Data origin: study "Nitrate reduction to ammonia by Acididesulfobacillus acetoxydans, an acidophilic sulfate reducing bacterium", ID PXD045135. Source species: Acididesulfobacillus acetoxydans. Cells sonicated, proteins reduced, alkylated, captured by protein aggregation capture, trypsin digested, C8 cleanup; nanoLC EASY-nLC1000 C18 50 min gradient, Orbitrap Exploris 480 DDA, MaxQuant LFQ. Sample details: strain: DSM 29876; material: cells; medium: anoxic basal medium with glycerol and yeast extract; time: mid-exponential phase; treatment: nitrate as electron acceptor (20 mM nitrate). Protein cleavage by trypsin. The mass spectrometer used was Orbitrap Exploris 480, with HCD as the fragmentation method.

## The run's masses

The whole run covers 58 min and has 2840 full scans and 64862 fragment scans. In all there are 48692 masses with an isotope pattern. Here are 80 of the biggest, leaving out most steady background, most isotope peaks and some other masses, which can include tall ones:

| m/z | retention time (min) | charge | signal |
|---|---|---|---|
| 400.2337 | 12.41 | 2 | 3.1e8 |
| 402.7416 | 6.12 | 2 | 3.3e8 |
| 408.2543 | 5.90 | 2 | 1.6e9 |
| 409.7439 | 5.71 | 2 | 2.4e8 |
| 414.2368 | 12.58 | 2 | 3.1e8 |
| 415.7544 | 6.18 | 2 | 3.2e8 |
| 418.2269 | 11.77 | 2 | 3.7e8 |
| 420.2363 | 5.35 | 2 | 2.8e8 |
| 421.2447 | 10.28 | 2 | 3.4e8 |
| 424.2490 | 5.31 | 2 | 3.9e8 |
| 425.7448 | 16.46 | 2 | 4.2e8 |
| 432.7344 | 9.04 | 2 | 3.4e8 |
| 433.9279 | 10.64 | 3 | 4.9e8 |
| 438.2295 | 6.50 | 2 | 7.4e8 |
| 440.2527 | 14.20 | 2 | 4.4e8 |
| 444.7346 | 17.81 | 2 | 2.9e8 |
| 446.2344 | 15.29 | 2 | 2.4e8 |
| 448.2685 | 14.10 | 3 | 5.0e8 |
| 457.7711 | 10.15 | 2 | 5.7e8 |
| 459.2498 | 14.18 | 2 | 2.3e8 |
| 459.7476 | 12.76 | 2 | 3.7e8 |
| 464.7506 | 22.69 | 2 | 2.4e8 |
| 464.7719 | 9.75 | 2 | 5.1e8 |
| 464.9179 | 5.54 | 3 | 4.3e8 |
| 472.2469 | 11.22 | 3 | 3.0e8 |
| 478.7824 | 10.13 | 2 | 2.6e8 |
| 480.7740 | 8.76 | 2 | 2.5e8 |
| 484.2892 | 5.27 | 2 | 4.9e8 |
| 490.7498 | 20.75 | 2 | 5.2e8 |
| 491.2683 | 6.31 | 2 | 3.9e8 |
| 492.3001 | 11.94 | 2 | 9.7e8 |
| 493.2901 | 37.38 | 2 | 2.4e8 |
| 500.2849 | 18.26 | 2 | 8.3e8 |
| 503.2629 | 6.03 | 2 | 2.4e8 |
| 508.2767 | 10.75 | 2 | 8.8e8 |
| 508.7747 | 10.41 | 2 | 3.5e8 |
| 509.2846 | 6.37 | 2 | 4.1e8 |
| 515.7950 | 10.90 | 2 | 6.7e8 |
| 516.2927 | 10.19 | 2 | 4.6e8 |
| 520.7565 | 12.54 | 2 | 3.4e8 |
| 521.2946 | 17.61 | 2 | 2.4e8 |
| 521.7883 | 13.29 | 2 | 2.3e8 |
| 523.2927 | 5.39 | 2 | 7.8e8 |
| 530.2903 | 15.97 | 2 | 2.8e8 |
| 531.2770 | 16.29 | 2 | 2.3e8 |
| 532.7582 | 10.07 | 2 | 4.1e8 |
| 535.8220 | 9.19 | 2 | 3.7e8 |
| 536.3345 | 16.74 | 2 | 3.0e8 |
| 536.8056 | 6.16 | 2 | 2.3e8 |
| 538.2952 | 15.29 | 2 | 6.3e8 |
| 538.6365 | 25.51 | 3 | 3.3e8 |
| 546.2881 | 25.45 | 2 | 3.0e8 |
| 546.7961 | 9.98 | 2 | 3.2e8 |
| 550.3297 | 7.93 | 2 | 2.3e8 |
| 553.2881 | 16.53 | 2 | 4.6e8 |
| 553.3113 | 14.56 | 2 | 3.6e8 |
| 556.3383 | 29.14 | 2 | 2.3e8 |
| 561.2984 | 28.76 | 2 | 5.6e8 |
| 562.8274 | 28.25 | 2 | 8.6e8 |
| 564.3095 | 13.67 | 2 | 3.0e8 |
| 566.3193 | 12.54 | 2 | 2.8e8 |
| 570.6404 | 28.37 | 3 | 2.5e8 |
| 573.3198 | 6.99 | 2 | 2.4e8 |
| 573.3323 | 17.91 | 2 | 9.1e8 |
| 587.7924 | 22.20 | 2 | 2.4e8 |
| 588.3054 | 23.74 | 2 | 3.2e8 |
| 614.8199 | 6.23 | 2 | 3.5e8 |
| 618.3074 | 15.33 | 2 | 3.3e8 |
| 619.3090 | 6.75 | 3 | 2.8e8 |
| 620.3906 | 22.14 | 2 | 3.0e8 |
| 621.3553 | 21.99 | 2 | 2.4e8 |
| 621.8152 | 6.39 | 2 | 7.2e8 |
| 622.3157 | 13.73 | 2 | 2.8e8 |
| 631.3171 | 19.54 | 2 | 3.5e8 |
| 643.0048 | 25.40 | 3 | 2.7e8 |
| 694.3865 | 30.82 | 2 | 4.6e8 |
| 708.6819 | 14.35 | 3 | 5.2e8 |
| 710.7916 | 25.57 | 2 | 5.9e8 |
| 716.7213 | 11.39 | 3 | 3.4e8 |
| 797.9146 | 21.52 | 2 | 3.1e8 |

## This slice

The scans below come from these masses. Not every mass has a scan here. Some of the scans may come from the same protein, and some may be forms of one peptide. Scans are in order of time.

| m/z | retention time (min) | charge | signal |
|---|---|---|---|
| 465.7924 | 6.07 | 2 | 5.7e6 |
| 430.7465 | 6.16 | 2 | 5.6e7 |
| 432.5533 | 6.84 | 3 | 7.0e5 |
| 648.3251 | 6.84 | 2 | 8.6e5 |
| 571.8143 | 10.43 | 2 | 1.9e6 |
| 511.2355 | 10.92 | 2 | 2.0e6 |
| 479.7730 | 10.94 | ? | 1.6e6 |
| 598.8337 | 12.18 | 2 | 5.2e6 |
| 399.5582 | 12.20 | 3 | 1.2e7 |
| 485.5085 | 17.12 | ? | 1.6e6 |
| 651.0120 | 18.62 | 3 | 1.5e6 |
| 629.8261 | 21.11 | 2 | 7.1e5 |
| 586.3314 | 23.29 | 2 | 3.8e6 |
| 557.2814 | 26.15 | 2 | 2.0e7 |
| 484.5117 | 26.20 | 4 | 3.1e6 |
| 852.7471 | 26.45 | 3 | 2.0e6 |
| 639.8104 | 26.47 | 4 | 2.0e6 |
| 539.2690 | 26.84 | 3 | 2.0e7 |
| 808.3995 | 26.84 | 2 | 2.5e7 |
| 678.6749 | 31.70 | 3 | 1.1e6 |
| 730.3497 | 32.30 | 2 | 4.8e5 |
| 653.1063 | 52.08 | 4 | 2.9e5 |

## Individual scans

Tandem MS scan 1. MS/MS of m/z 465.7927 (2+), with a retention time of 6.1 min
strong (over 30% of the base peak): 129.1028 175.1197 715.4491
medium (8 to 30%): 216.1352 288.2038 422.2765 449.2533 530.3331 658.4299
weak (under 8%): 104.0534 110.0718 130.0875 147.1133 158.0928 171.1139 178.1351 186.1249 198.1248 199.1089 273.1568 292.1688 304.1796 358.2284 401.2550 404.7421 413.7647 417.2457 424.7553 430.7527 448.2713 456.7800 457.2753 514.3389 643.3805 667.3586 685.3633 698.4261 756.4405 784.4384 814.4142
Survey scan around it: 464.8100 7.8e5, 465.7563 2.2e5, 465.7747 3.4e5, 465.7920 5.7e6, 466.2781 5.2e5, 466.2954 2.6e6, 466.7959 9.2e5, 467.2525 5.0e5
Peaks accounted for: 175.1197 y_1 +R | 288.2038 y_2 +L | 417.2457 y_3 +E | 530.3331 y_4 +L | 658.4299 y_5 +K | 715.4491 y_6 +G | 358.2284 y_6++ | 422.2765 y_7++ +K | 216.1352 b_2 +SK | 273.1568 b_3 +G | 401.2550 b_4 +K | 514.3389 b_5 +L | 643.3805 b_6 +E | 158.0928 y_1-NH3 | 698.4261 y_6-NH3 | 413.7647 y_7-NH3++ | 198.1248 b_2-H2O | 199.1089 b_2-NH3 | 457.2753 precursor-NH3++ | 186.1249 internal KG
Plausible peptides:
#1 SKGKLELR, probability 99%
Source protein: Nitrate reductase (DEACI_1356, A0A8S0VWC2)

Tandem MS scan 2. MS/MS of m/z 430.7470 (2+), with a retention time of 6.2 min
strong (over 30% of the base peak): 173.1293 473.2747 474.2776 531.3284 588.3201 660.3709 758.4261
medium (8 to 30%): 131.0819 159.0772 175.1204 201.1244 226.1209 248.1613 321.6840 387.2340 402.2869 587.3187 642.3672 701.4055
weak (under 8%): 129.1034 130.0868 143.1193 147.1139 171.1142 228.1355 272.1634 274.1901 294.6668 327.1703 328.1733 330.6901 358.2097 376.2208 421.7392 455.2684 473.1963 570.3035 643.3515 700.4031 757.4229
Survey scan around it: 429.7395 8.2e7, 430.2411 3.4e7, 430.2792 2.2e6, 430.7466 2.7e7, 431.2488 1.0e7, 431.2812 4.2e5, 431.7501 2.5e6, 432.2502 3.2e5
Peaks accounted for: 175.1204 y_1 +R | 274.1901 y_2 +V | 402.2869 y_3 +K | 531.3284 y_4 +E | 660.3709 y_5 +E | 330.6901 y_5++ | 387.2340 y_6++ +L | 201.1244 b_2 +SL | 642.3672 y_5-H2O | 643.3515 y_5-NH3 | 321.6840 y_5-H2O++ | 173.1293 a_2 | 421.7392 precursor-H2O++
Plausible peptides:
#1 SLEEKVR, probability 99%
Source protein: Nitrate reductase (DEACI_1356, A0A8S0VWC2)
Probably mixed in: TGLNPQTK (2+), giving 147.1139 y_1 | 159.0772 b_2 | 248.1613 y_2 | 272.1634 b_3 | 376.2208 y_3 | 473.2747 y_4 | 587.3187 y_5 | 700.4031 y_6 | 757.4229 y_7

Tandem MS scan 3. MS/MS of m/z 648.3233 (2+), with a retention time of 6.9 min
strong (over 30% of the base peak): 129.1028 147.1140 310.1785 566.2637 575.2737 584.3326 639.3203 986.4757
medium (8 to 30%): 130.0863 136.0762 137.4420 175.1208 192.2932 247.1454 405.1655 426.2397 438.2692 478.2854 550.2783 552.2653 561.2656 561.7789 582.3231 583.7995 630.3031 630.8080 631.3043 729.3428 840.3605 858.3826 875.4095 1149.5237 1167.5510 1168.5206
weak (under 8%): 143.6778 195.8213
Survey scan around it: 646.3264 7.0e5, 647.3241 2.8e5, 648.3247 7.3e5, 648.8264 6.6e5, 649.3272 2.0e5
Peaks accounted for: 147.1140 y_1 +K | 310.1785 y_2 +Y | 438.2692 y_3 +K | 426.2397 y_6++ +RQE | 583.7995 y_8++ +WE | 729.3428 b_5 | 858.3826 b_6 +E | 986.4757 b_7 +K | 1149.5237 b_8 +Y | 575.2737 b_8++ | 129.1028 y_1-H2O | 130.0863 y_1-NH3 | 550.2783 y_4-NH3 | 840.3605 b_6-H2O | 566.2637 b_8-H2O++ | 639.3203 precursor-H2O++ | 136.0762 imm(Y)
Plausible peptides:
#1 EWERQEKYK, probability 99%
Source protein: Nitrate reductase (DEACI_1356, A0A8S0VWC2)

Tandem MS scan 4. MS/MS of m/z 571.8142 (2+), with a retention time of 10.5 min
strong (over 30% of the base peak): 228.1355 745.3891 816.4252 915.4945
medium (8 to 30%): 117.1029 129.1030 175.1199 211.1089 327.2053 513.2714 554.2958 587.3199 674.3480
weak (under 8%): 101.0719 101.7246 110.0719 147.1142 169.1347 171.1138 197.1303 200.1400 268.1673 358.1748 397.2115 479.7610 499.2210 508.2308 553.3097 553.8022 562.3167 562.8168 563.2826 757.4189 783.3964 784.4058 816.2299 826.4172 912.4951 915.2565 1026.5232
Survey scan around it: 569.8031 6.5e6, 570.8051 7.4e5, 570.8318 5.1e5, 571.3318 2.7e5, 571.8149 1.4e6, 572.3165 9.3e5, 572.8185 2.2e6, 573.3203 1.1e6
Peaks accounted for: 175.1199 y_1 +R | 587.3199 y_5 | 674.3480 y_6 +S | 745.3891 y_7 +A | 816.4252 y_8 +A | 915.4945 y_9 +V | 228.1355 b_2 +VQ | 327.2053 b_3 +V | 1026.5232 y_10-NH3 | 513.2714 y_10-H2O++ | 211.1089 b_2-NH3 | 200.1400 a_2 | 169.1347 internal PV-CO | 171.1138 internal VA | 197.1303 internal PV | 101.0719 imm(Q)
Plausible peptides:
#1 VQVAASPVSER, probability 99%
Source protein: Nitrate reductase (DEACI_1356, A0A8S0VWC2)

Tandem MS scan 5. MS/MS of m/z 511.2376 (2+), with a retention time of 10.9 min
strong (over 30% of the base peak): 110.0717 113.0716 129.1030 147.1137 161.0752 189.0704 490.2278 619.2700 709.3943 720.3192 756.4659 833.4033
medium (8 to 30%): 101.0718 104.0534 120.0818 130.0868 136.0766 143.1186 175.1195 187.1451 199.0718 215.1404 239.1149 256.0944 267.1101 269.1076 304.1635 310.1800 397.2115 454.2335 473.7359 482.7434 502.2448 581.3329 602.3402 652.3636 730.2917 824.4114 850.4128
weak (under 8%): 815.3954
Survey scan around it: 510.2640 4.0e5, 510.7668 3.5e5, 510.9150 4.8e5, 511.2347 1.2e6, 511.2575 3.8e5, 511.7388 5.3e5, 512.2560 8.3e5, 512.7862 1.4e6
Peaks accounted for: 175.1195 y_1 +R | 304.1635 y_2 +E | 490.2278 y_4 +GE | 619.2700 y_5 +E | 720.3192 y_6 +T | 833.4033 y_7 +L | 189.0704 b_2 +GM | 815.3954 y_7-H2O | 161.0752 a_2 | 104.0534 imm(M)
Plausible peptides:
#1 GMLTEGEER, probability 99%
Source protein: Helix_turn_helix multiple antibiotic resistance protein (DEACI_0875, A0A8S0VVY5)

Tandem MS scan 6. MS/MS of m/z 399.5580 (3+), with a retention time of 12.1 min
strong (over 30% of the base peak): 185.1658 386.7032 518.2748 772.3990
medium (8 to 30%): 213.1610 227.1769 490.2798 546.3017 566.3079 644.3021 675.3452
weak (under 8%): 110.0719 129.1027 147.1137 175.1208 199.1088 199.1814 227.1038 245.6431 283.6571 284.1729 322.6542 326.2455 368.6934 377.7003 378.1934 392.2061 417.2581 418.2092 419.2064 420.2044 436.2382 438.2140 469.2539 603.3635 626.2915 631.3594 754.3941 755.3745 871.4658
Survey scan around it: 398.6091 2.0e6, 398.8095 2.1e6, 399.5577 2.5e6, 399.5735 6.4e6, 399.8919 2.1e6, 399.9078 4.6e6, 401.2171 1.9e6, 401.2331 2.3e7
Peaks accounted for: 147.1137 y_1 +K | 284.1729 y_2 +H | 469.2539 y_4 +NA | 566.3079 y_5 +P | 283.6571 y_5++ | 419.2064 b_3 +DRF | 518.2748 b_4 +V | 631.3594 b_5 +I | 129.1027 y_1-H2O | 490.2798 a_4 | 603.3635 a_5 | 110.0719 imm(H)
Plausible peptides:
#1 DRFVIPNAHK, probability 99%
Source protein: Nitrate reductase (DEACI_1356, A0A8S0VWC2)
Probably mixed in: VILVPEENRK (3+), giving 213.1610 b_2 | 326.2455 b_3 | 417.2581 y_3 | 546.3017 y_4 | 675.3452 y_5 | 772.3990 y_6 | 871.4658 y_7

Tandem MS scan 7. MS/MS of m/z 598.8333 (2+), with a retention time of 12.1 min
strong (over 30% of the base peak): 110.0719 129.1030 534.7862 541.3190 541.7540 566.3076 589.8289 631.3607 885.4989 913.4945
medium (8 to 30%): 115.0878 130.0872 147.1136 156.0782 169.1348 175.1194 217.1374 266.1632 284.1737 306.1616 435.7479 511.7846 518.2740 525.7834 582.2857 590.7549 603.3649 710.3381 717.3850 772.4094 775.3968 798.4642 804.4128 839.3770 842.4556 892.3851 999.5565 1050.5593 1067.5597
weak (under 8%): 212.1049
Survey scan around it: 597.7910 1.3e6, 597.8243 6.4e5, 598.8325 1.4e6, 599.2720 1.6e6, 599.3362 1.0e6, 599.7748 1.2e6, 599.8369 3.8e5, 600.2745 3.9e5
Same neutral mass as scan 6, at another charge and at about the same time. Recurring here: that scan's b_4, b_5, y_1, y_2 and y_5.
Peaks accounted for: 147.1136 y_1 +K | 284.1737 y_2 +H | 566.3076 y_5 +PNA | 541.3190 y_9++ | 518.2740 b_4 | 631.3607 b_5 +I | 842.4556 b_7 +PN | 913.4945 b_8 +A | 1050.5593 b_9 +H | 525.7834 b_9++ | 129.1030 y_1-H2O | 130.0872 y_1-NH3 | 266.1632 y_2-H2O | 603.3649 a_5 | 885.4989 a_8 | 589.8289 precursor-H2O++ | 212.1049 internal PN | 110.0719 imm(H)
Plausible peptides:
#1 DRFVIPNAHK, probability 95%
Source protein: Nitrate reductase (DEACI_1356, A0A8S0VWC2)

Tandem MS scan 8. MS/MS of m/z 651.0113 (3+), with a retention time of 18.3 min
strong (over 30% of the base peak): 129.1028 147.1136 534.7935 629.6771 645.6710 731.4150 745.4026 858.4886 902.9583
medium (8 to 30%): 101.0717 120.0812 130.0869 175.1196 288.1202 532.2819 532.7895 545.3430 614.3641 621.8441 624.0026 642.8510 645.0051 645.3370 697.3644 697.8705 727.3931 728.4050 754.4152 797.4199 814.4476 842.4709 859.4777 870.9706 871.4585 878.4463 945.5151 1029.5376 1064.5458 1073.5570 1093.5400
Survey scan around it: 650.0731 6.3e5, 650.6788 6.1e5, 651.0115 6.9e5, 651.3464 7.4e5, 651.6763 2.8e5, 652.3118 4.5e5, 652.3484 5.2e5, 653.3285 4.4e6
Peaks accounted for: 147.1136 y_1 +K | 545.3430 y_4 +RLE | 731.4150 y_6 +AD | 878.4463 y_7 +M[Oxidation] | 1093.5400 y_9 +SQ | 745.4026 b_7 | 858.4886 b_8 +I | 945.5151 b_9 +S | 902.9583 b_16++ | 129.1028 y_1-H2O | 130.0869 y_1-NH3 | 814.4476 y_7-CH4SO | 1029.5376 y_9-CH4SO | 727.3931 b_7-H2O | 629.6771 precursor-CH4SO+++ | 645.0051 precursor-H2O+++ | 645.3370 precursor-NH3+++ | 101.0717 imm(Q) | 120.0812 imm(F) | 645.6710 precursor-NH3+++ iso1
Plausible peptides:
#1 FGVRPSTISQM[Oxidation]ADRLEK, probability 90%
Source protein: Helix_turn_helix multiple antibiotic resistance protein (DEACI_0875, A0A8S0VVY5)

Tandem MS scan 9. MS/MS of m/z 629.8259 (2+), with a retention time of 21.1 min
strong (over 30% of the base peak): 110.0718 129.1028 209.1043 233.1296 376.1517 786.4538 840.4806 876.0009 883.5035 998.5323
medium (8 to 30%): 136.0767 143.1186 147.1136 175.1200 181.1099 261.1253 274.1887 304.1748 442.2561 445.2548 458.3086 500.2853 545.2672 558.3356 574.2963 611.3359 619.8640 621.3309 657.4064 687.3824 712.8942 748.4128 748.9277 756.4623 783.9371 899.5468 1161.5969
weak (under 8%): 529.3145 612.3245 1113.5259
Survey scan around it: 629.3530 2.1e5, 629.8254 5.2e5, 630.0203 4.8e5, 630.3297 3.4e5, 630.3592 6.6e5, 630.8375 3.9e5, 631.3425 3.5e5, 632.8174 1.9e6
Peaks accounted for: 175.1200 y_1 +R | 445.2548 y_4 +AQA | 558.3356 y_5 +L | 657.4064 y_6 +V | 786.4538 y_7 +E | 883.5035 y_8 +P | 442.2561 y_8++ | 998.5323 y_9 +D | 1161.5969 y_10 +Y | 261.1253 b_2 +PY | 376.1517 b_3 +D | 233.1296 a_2 | 136.0767 imm(Y)
Plausible peptides:
#1 PYDPEVLAQAR, probability 99%
Source protein: Nitrate reductase (DEACI_1356, A0A8S0VWC2)

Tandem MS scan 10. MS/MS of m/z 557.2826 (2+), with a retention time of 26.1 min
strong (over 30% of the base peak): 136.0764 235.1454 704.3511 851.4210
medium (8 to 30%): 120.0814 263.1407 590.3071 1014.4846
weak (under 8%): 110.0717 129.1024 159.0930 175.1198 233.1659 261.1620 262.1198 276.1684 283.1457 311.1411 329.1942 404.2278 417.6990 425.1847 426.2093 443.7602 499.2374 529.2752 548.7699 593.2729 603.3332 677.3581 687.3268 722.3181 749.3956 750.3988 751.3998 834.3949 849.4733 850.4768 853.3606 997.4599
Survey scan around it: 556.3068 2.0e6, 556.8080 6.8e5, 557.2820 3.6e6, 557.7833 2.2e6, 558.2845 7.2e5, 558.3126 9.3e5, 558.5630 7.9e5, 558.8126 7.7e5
Peaks accounted for: 175.1198 y_1 +R | 276.1684 y_2 +T | 404.2278 y_3 +Q | 590.3071 y_4 +W | 704.3511 y_5 +N | 851.4210 y_6 +F | 426.2093 y_6++ | 1014.4846 y_7 +Y | 263.1407 b_2 +VY | 687.3268 y_5-NH3 | 834.3949 y_6-NH3 | 417.6990 y_6-NH3++ | 997.4599 y_7-NH3 | 499.2374 y_7-NH3++ | 235.1454 a_2 | 548.7699 precursor-NH3++ | 262.1198 internal FN | 283.1457 internal YF-CO | 311.1411 internal YF | 425.1847 internal YFN | 120.0814 imm(F) | 136.0764 imm(Y) | 159.0930 imm(W)
Plausible peptides:
#1 VYFNWQTR, probability 99%
Source protein: Nitrate reductase (DEACI_1356, A0A8S0VWC2)

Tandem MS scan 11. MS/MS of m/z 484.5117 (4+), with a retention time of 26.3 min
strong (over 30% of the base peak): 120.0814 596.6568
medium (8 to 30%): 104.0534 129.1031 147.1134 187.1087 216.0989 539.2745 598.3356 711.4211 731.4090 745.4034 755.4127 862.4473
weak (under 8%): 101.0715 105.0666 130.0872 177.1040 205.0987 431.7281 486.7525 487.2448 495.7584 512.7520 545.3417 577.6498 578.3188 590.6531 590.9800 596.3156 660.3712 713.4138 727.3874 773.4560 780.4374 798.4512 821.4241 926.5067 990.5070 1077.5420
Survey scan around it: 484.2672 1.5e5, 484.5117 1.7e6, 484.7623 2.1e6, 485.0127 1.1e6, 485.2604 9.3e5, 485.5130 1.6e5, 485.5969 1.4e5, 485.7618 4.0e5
Against scan 8, this peptide measures about 15.99 Da lighter. The peaks in common include scan 8's b_7, y_1, y_4 and y_6. Shifted by that mass: scan 8's y_7 to 862.4473, y_9 to 1077.5420.
Peaks accounted for: 147.1134 y_1 +K | 545.3417 y_4 +RLE | 660.3712 y_5 +D | 731.4090 y_6 +A | 862.4473 y_7 +M | 431.7281 y_7++ | 990.5070 y_8 +Q | 495.7584 y_8++ | 1077.5420 y_9 +S | 539.2745 y_9++ | 577.6498 y_15+++ | 596.6568 y_16+++ +G | 205.0987 b_2 +FG | 745.4034 b_7 | 129.1031 y_1-H2O | 130.0872 y_1-NH3 | 486.7525 y_8-H2O++ | 487.2448 y_8-NH3++ | 727.3874 b_7-H2O | 177.1040 a_2 | 216.0989 internal SQ | 101.0715 imm(Q) | 104.0534 imm(M) | 120.0814 imm(F)
Plausible peptides:
#1 FGVRPSTISQMADRLEK, probability 99%
Source protein: Helix_turn_helix multiple antibiotic resistance protein (DEACI_0875, A0A8S0VVY5)

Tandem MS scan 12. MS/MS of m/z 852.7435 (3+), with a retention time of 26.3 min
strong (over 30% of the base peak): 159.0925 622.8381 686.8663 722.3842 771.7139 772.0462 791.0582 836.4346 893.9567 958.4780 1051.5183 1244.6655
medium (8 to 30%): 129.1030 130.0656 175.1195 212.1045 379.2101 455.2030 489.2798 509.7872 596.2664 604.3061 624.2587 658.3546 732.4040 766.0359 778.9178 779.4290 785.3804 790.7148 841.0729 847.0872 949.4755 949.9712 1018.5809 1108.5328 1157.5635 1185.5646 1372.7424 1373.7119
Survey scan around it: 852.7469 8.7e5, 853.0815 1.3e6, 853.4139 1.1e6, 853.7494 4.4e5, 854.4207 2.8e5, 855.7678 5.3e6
Peaks accounted for: 175.1195 y_1 +R | 489.2798 y_4 +SNL | 604.3061 y_5 +D | 732.4040 y_6 +K | 1018.5809 y_9 +TGK | 509.7872 y_9++ | 1244.6655 y_11 +PE | 622.8381 y_11++ | 658.3546 y_12++ +A | 1372.7424 y_13 +G | 686.8663 y_13++ | 722.3842 y_14++ +A | 778.9178 y_15++ +L | 836.4346 y_16++ +D | 893.9567 y_17++ +D | 958.4780 y_18++ +E | 1051.5183 y_19++ +W | 1108.5328 y_20++ +N | 771.7139 y_21+++ +P | 1185.5646 y_22++ +G | 790.7148 y_22+++ | 455.2030 b_4 | 949.4755 y_18-H2O++ | 949.9712 y_18-NH3++ | 624.2587 b_5-NH3 | 212.1045 internal PN | 159.0925 imm(W) | 772.0462 y_21+++ iso1
Plausible peptides:
#1 WGPNWEDDLAGAPETGKKDSNLR, probability 99%
Source protein: Nitrate reductase (DEACI_1356, A0A8S0VWC2)

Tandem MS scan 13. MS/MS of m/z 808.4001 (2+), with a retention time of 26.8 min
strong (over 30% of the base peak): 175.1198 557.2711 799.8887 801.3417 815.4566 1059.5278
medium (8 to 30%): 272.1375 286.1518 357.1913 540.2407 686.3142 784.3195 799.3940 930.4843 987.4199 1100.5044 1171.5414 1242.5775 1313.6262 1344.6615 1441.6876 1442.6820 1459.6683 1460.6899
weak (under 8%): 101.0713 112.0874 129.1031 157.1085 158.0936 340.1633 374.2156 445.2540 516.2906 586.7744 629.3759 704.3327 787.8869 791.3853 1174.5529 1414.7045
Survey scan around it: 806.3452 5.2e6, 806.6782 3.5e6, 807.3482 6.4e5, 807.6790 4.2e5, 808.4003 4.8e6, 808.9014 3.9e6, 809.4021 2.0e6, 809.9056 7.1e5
Peaks accounted for: 175.1198 y_1 +R | 374.2156 y_3 +AQ | 445.2540 y_4 +A | 516.2906 y_5 +A | 629.3759 y_6 +L | 815.4566 y_7 +W | 930.4843 y_8 +D | 1059.5278 y_9 +E | 1174.5529 y_10 +D | 1344.6615 y_12 +GL | 272.1375 b_2 +RD | 557.2711 b_5 +GLD | 686.3142 b_6 +E | 801.3417 b_7 +D | 987.4199 b_8 +W | 1100.5044 b_9 +L | 1171.5414 b_10 +A | 1242.5775 b_11 +A | 1313.6262 b_12 +A | 1441.6876 b_13 +Q | 157.1085 y_1-H2O | 158.0936 y_1-NH3 | 286.1518 y_2-NH3 | 357.1913 y_3-NH3 | 540.2407 b_5-NH3 | 784.3195 b_7-NH3 | 799.3940 precursor-H2O++ | 799.8887 precursor-NH3++ | 101.0713 imm(Q) | 112.0874 imm(R-NH3) | 1442.6820 b_13 iso1
Plausible peptides:
#1 RDGLDEDWLAAAQR, probability 99%
Source protein: Nitrate reductase (DEACI_1356, A0A8S0VWC2)

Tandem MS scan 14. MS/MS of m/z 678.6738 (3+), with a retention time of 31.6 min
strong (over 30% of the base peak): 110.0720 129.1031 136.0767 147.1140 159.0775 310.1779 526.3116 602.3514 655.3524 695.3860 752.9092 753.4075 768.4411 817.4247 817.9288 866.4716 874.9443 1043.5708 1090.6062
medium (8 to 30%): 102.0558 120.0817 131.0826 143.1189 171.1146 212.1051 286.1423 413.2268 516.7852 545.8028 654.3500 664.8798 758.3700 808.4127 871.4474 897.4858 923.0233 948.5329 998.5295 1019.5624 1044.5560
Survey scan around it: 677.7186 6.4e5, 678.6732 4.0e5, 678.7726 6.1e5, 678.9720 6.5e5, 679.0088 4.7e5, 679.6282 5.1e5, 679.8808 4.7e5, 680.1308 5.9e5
Peaks accounted for: 147.1140 y_1 +K | 310.1779 y_2 +Y | 948.5329 y_8 | 1019.5624 y_9 +A | 1090.6062 y_10 +A | 545.8028 y_10++ | 602.3514 y_11++ +L | 695.3860 y_12++ +W | 752.9092 y_13++ +D | 817.4247 y_14++ +E | 874.9443 y_15++ +D | 286.1423 b_3 +DGL | 129.1031 y_1-H2O | 808.4127 y_14-H2O++ | 102.0558 imm(E) | 136.0767 imm(Y) | 753.4075 y_13++ iso1 | 817.9288 y_14++ iso1
Plausible peptides:
#1 DGLDEDWLAAAQRSPVYK, probability 99%
Source protein: Nitrate reductase (DEACI_1356, A0A8S0VWC2)
Probably mixed in: SALPNSEILIHQPLIGGHGLSGQATEIEIHTR (5+), giving 159.0775 b_2 | 413.2268 y_3 | 526.3116 y_4 | 655.3524 y_5 | 768.4411 y_6 | 897.4858 y_7 | 998.5295 y_8

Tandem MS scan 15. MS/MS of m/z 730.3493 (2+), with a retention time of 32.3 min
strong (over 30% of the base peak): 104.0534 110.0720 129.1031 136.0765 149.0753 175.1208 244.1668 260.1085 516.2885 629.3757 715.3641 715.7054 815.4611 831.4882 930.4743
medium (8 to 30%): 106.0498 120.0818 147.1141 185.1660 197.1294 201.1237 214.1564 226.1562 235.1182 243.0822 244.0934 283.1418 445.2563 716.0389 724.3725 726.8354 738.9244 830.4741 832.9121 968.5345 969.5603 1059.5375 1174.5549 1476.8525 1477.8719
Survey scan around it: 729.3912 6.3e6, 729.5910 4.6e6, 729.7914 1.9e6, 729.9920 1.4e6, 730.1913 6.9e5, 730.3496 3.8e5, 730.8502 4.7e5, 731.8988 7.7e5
Relative to scan 13, the neutral mass is about 156.10 Da lighter. The peaks in common include that scan's y_1, y_4, y_5, y_6, y_7, y_8, y_9 and y_10.
Peaks accounted for: 175.1208 y_1 +R | 445.2563 y_4 +AAQ | 516.2885 y_5 +A | 629.3757 y_6 +L | 815.4611 y_7 +W | 930.4743 y_8 +D | 1059.5375 y_9 +E | 1174.5549 y_10 +D
Plausible peptides:
#1 DGLDEDWLAAAQR, probability 99%
Source protein: Nitrate reductase (DEACI_1356, A0A8S0VWC2)

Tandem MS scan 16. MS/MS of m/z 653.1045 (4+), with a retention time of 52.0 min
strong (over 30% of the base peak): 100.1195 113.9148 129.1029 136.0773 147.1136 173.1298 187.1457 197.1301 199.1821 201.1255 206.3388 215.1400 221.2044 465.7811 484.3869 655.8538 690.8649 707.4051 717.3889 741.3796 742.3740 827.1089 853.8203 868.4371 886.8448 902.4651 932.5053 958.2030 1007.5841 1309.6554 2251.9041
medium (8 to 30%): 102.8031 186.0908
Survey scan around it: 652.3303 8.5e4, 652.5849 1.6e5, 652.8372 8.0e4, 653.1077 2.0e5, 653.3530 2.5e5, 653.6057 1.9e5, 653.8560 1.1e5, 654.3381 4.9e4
Peaks accounted for: 147.1136 y_1 +K | 707.4051 y_6 | 1309.6554 y_12 | 690.8649 y_13++ +A | 741.3796 y_14++ +T | 717.3889 b_6 | 902.4651 b_8 +AN | 129.1029 y_1-H2O | 136.0773 imm(Y)
Plausible peptides:
#1 TPIEYLANLLTAGDTETVADVFKK, probability 80%
#2 TIPEYLANLLTAGDTETVADVFKK, probability 10%
Source protein: Nitrate reductase (DEACI_1356, A0A8S0VWC2), if the peptide is right

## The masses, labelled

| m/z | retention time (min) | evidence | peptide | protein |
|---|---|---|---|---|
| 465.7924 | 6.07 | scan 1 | SKGKLELR | Nitrate reductase (A0A8S0VWC2) |
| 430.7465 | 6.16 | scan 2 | SLEEKVR | Nitrate reductase (A0A8S0VWC2) |
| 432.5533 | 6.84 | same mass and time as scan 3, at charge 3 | EWERQEKYK | Nitrate reductase (A0A8S0VWC2) |
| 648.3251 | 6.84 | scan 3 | EWERQEKYK | Nitrate reductase (A0A8S0VWC2) |
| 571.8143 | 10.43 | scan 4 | VQVAASPVSER | Nitrate reductase (A0A8S0VWC2) |
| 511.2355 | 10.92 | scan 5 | GMLTEGEER | Helix_turn_helix multiple antibiotic resistance protein (A0A8S0VVY5) |
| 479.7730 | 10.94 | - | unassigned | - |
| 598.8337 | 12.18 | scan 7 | DRFVIPNAHK | Nitrate reductase (A0A8S0VWC2) |
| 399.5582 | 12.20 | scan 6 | DRFVIPNAHK | Nitrate reductase (A0A8S0VWC2) |
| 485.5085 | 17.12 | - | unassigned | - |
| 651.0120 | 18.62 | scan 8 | FGVRPSTISQM[Oxidation]ADRLEK | Helix_turn_helix multiple antibiotic resistance protein (A0A8S0VVY5) |
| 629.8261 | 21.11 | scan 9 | PYDPEVLAQAR | Nitrate reductase (A0A8S0VWC2) |
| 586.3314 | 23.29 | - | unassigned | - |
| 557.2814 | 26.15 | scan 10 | VYFNWQTR | Nitrate reductase (A0A8S0VWC2) |
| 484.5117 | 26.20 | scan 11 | FGVRPSTISQMADRLEK | Helix_turn_helix multiple antibiotic resistance protein (A0A8S0VVY5) |
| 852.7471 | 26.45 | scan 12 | WGPNWEDDLAGAPETGKKDSNLR | Nitrate reductase (A0A8S0VWC2) |
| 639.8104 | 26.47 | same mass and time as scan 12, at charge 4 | WGPNWEDDLAGAPETGKKDSNLR | Nitrate reductase (A0A8S0VWC2) |
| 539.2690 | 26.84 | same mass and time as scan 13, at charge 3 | RDGLDEDWLAAAQR | Nitrate reductase (A0A8S0VWC2) |
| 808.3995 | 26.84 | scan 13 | RDGLDEDWLAAAQR | Nitrate reductase (A0A8S0VWC2) |
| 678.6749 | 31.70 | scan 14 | DGLDEDWLAAAQRSPVYK | Nitrate reductase (A0A8S0VWC2) |
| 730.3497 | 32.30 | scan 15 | DGLDEDWLAAAQR | Nitrate reductase (A0A8S0VWC2) |
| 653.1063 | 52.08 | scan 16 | TPIEYLANLLTAGDTETVADVFKK (uncertain) | Nitrate reductase (A0A8S0VWC2), if the peptide is right |

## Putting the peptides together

- Scans 1, 2, 3, 4, 6, 7, 9, 10, 12, 13, 14 and 15: 11 peptides of Nitrate reductase (DEACI_1356, A0A8S0VWC2). These scans cover residues 55-63, 70-77, 138-167, 230-237, 278-288, 301-330 and 454-463 of its 481 residues. Scan 16 may belong here too.
- Scans 5, 8 and 11: 2 peptides of Helix_turn_helix multiple antibiotic resistance protein (DEACI_0875, A0A8S0VVY5). These scans cover residues 24-32 and 59-75 of its 142 residues.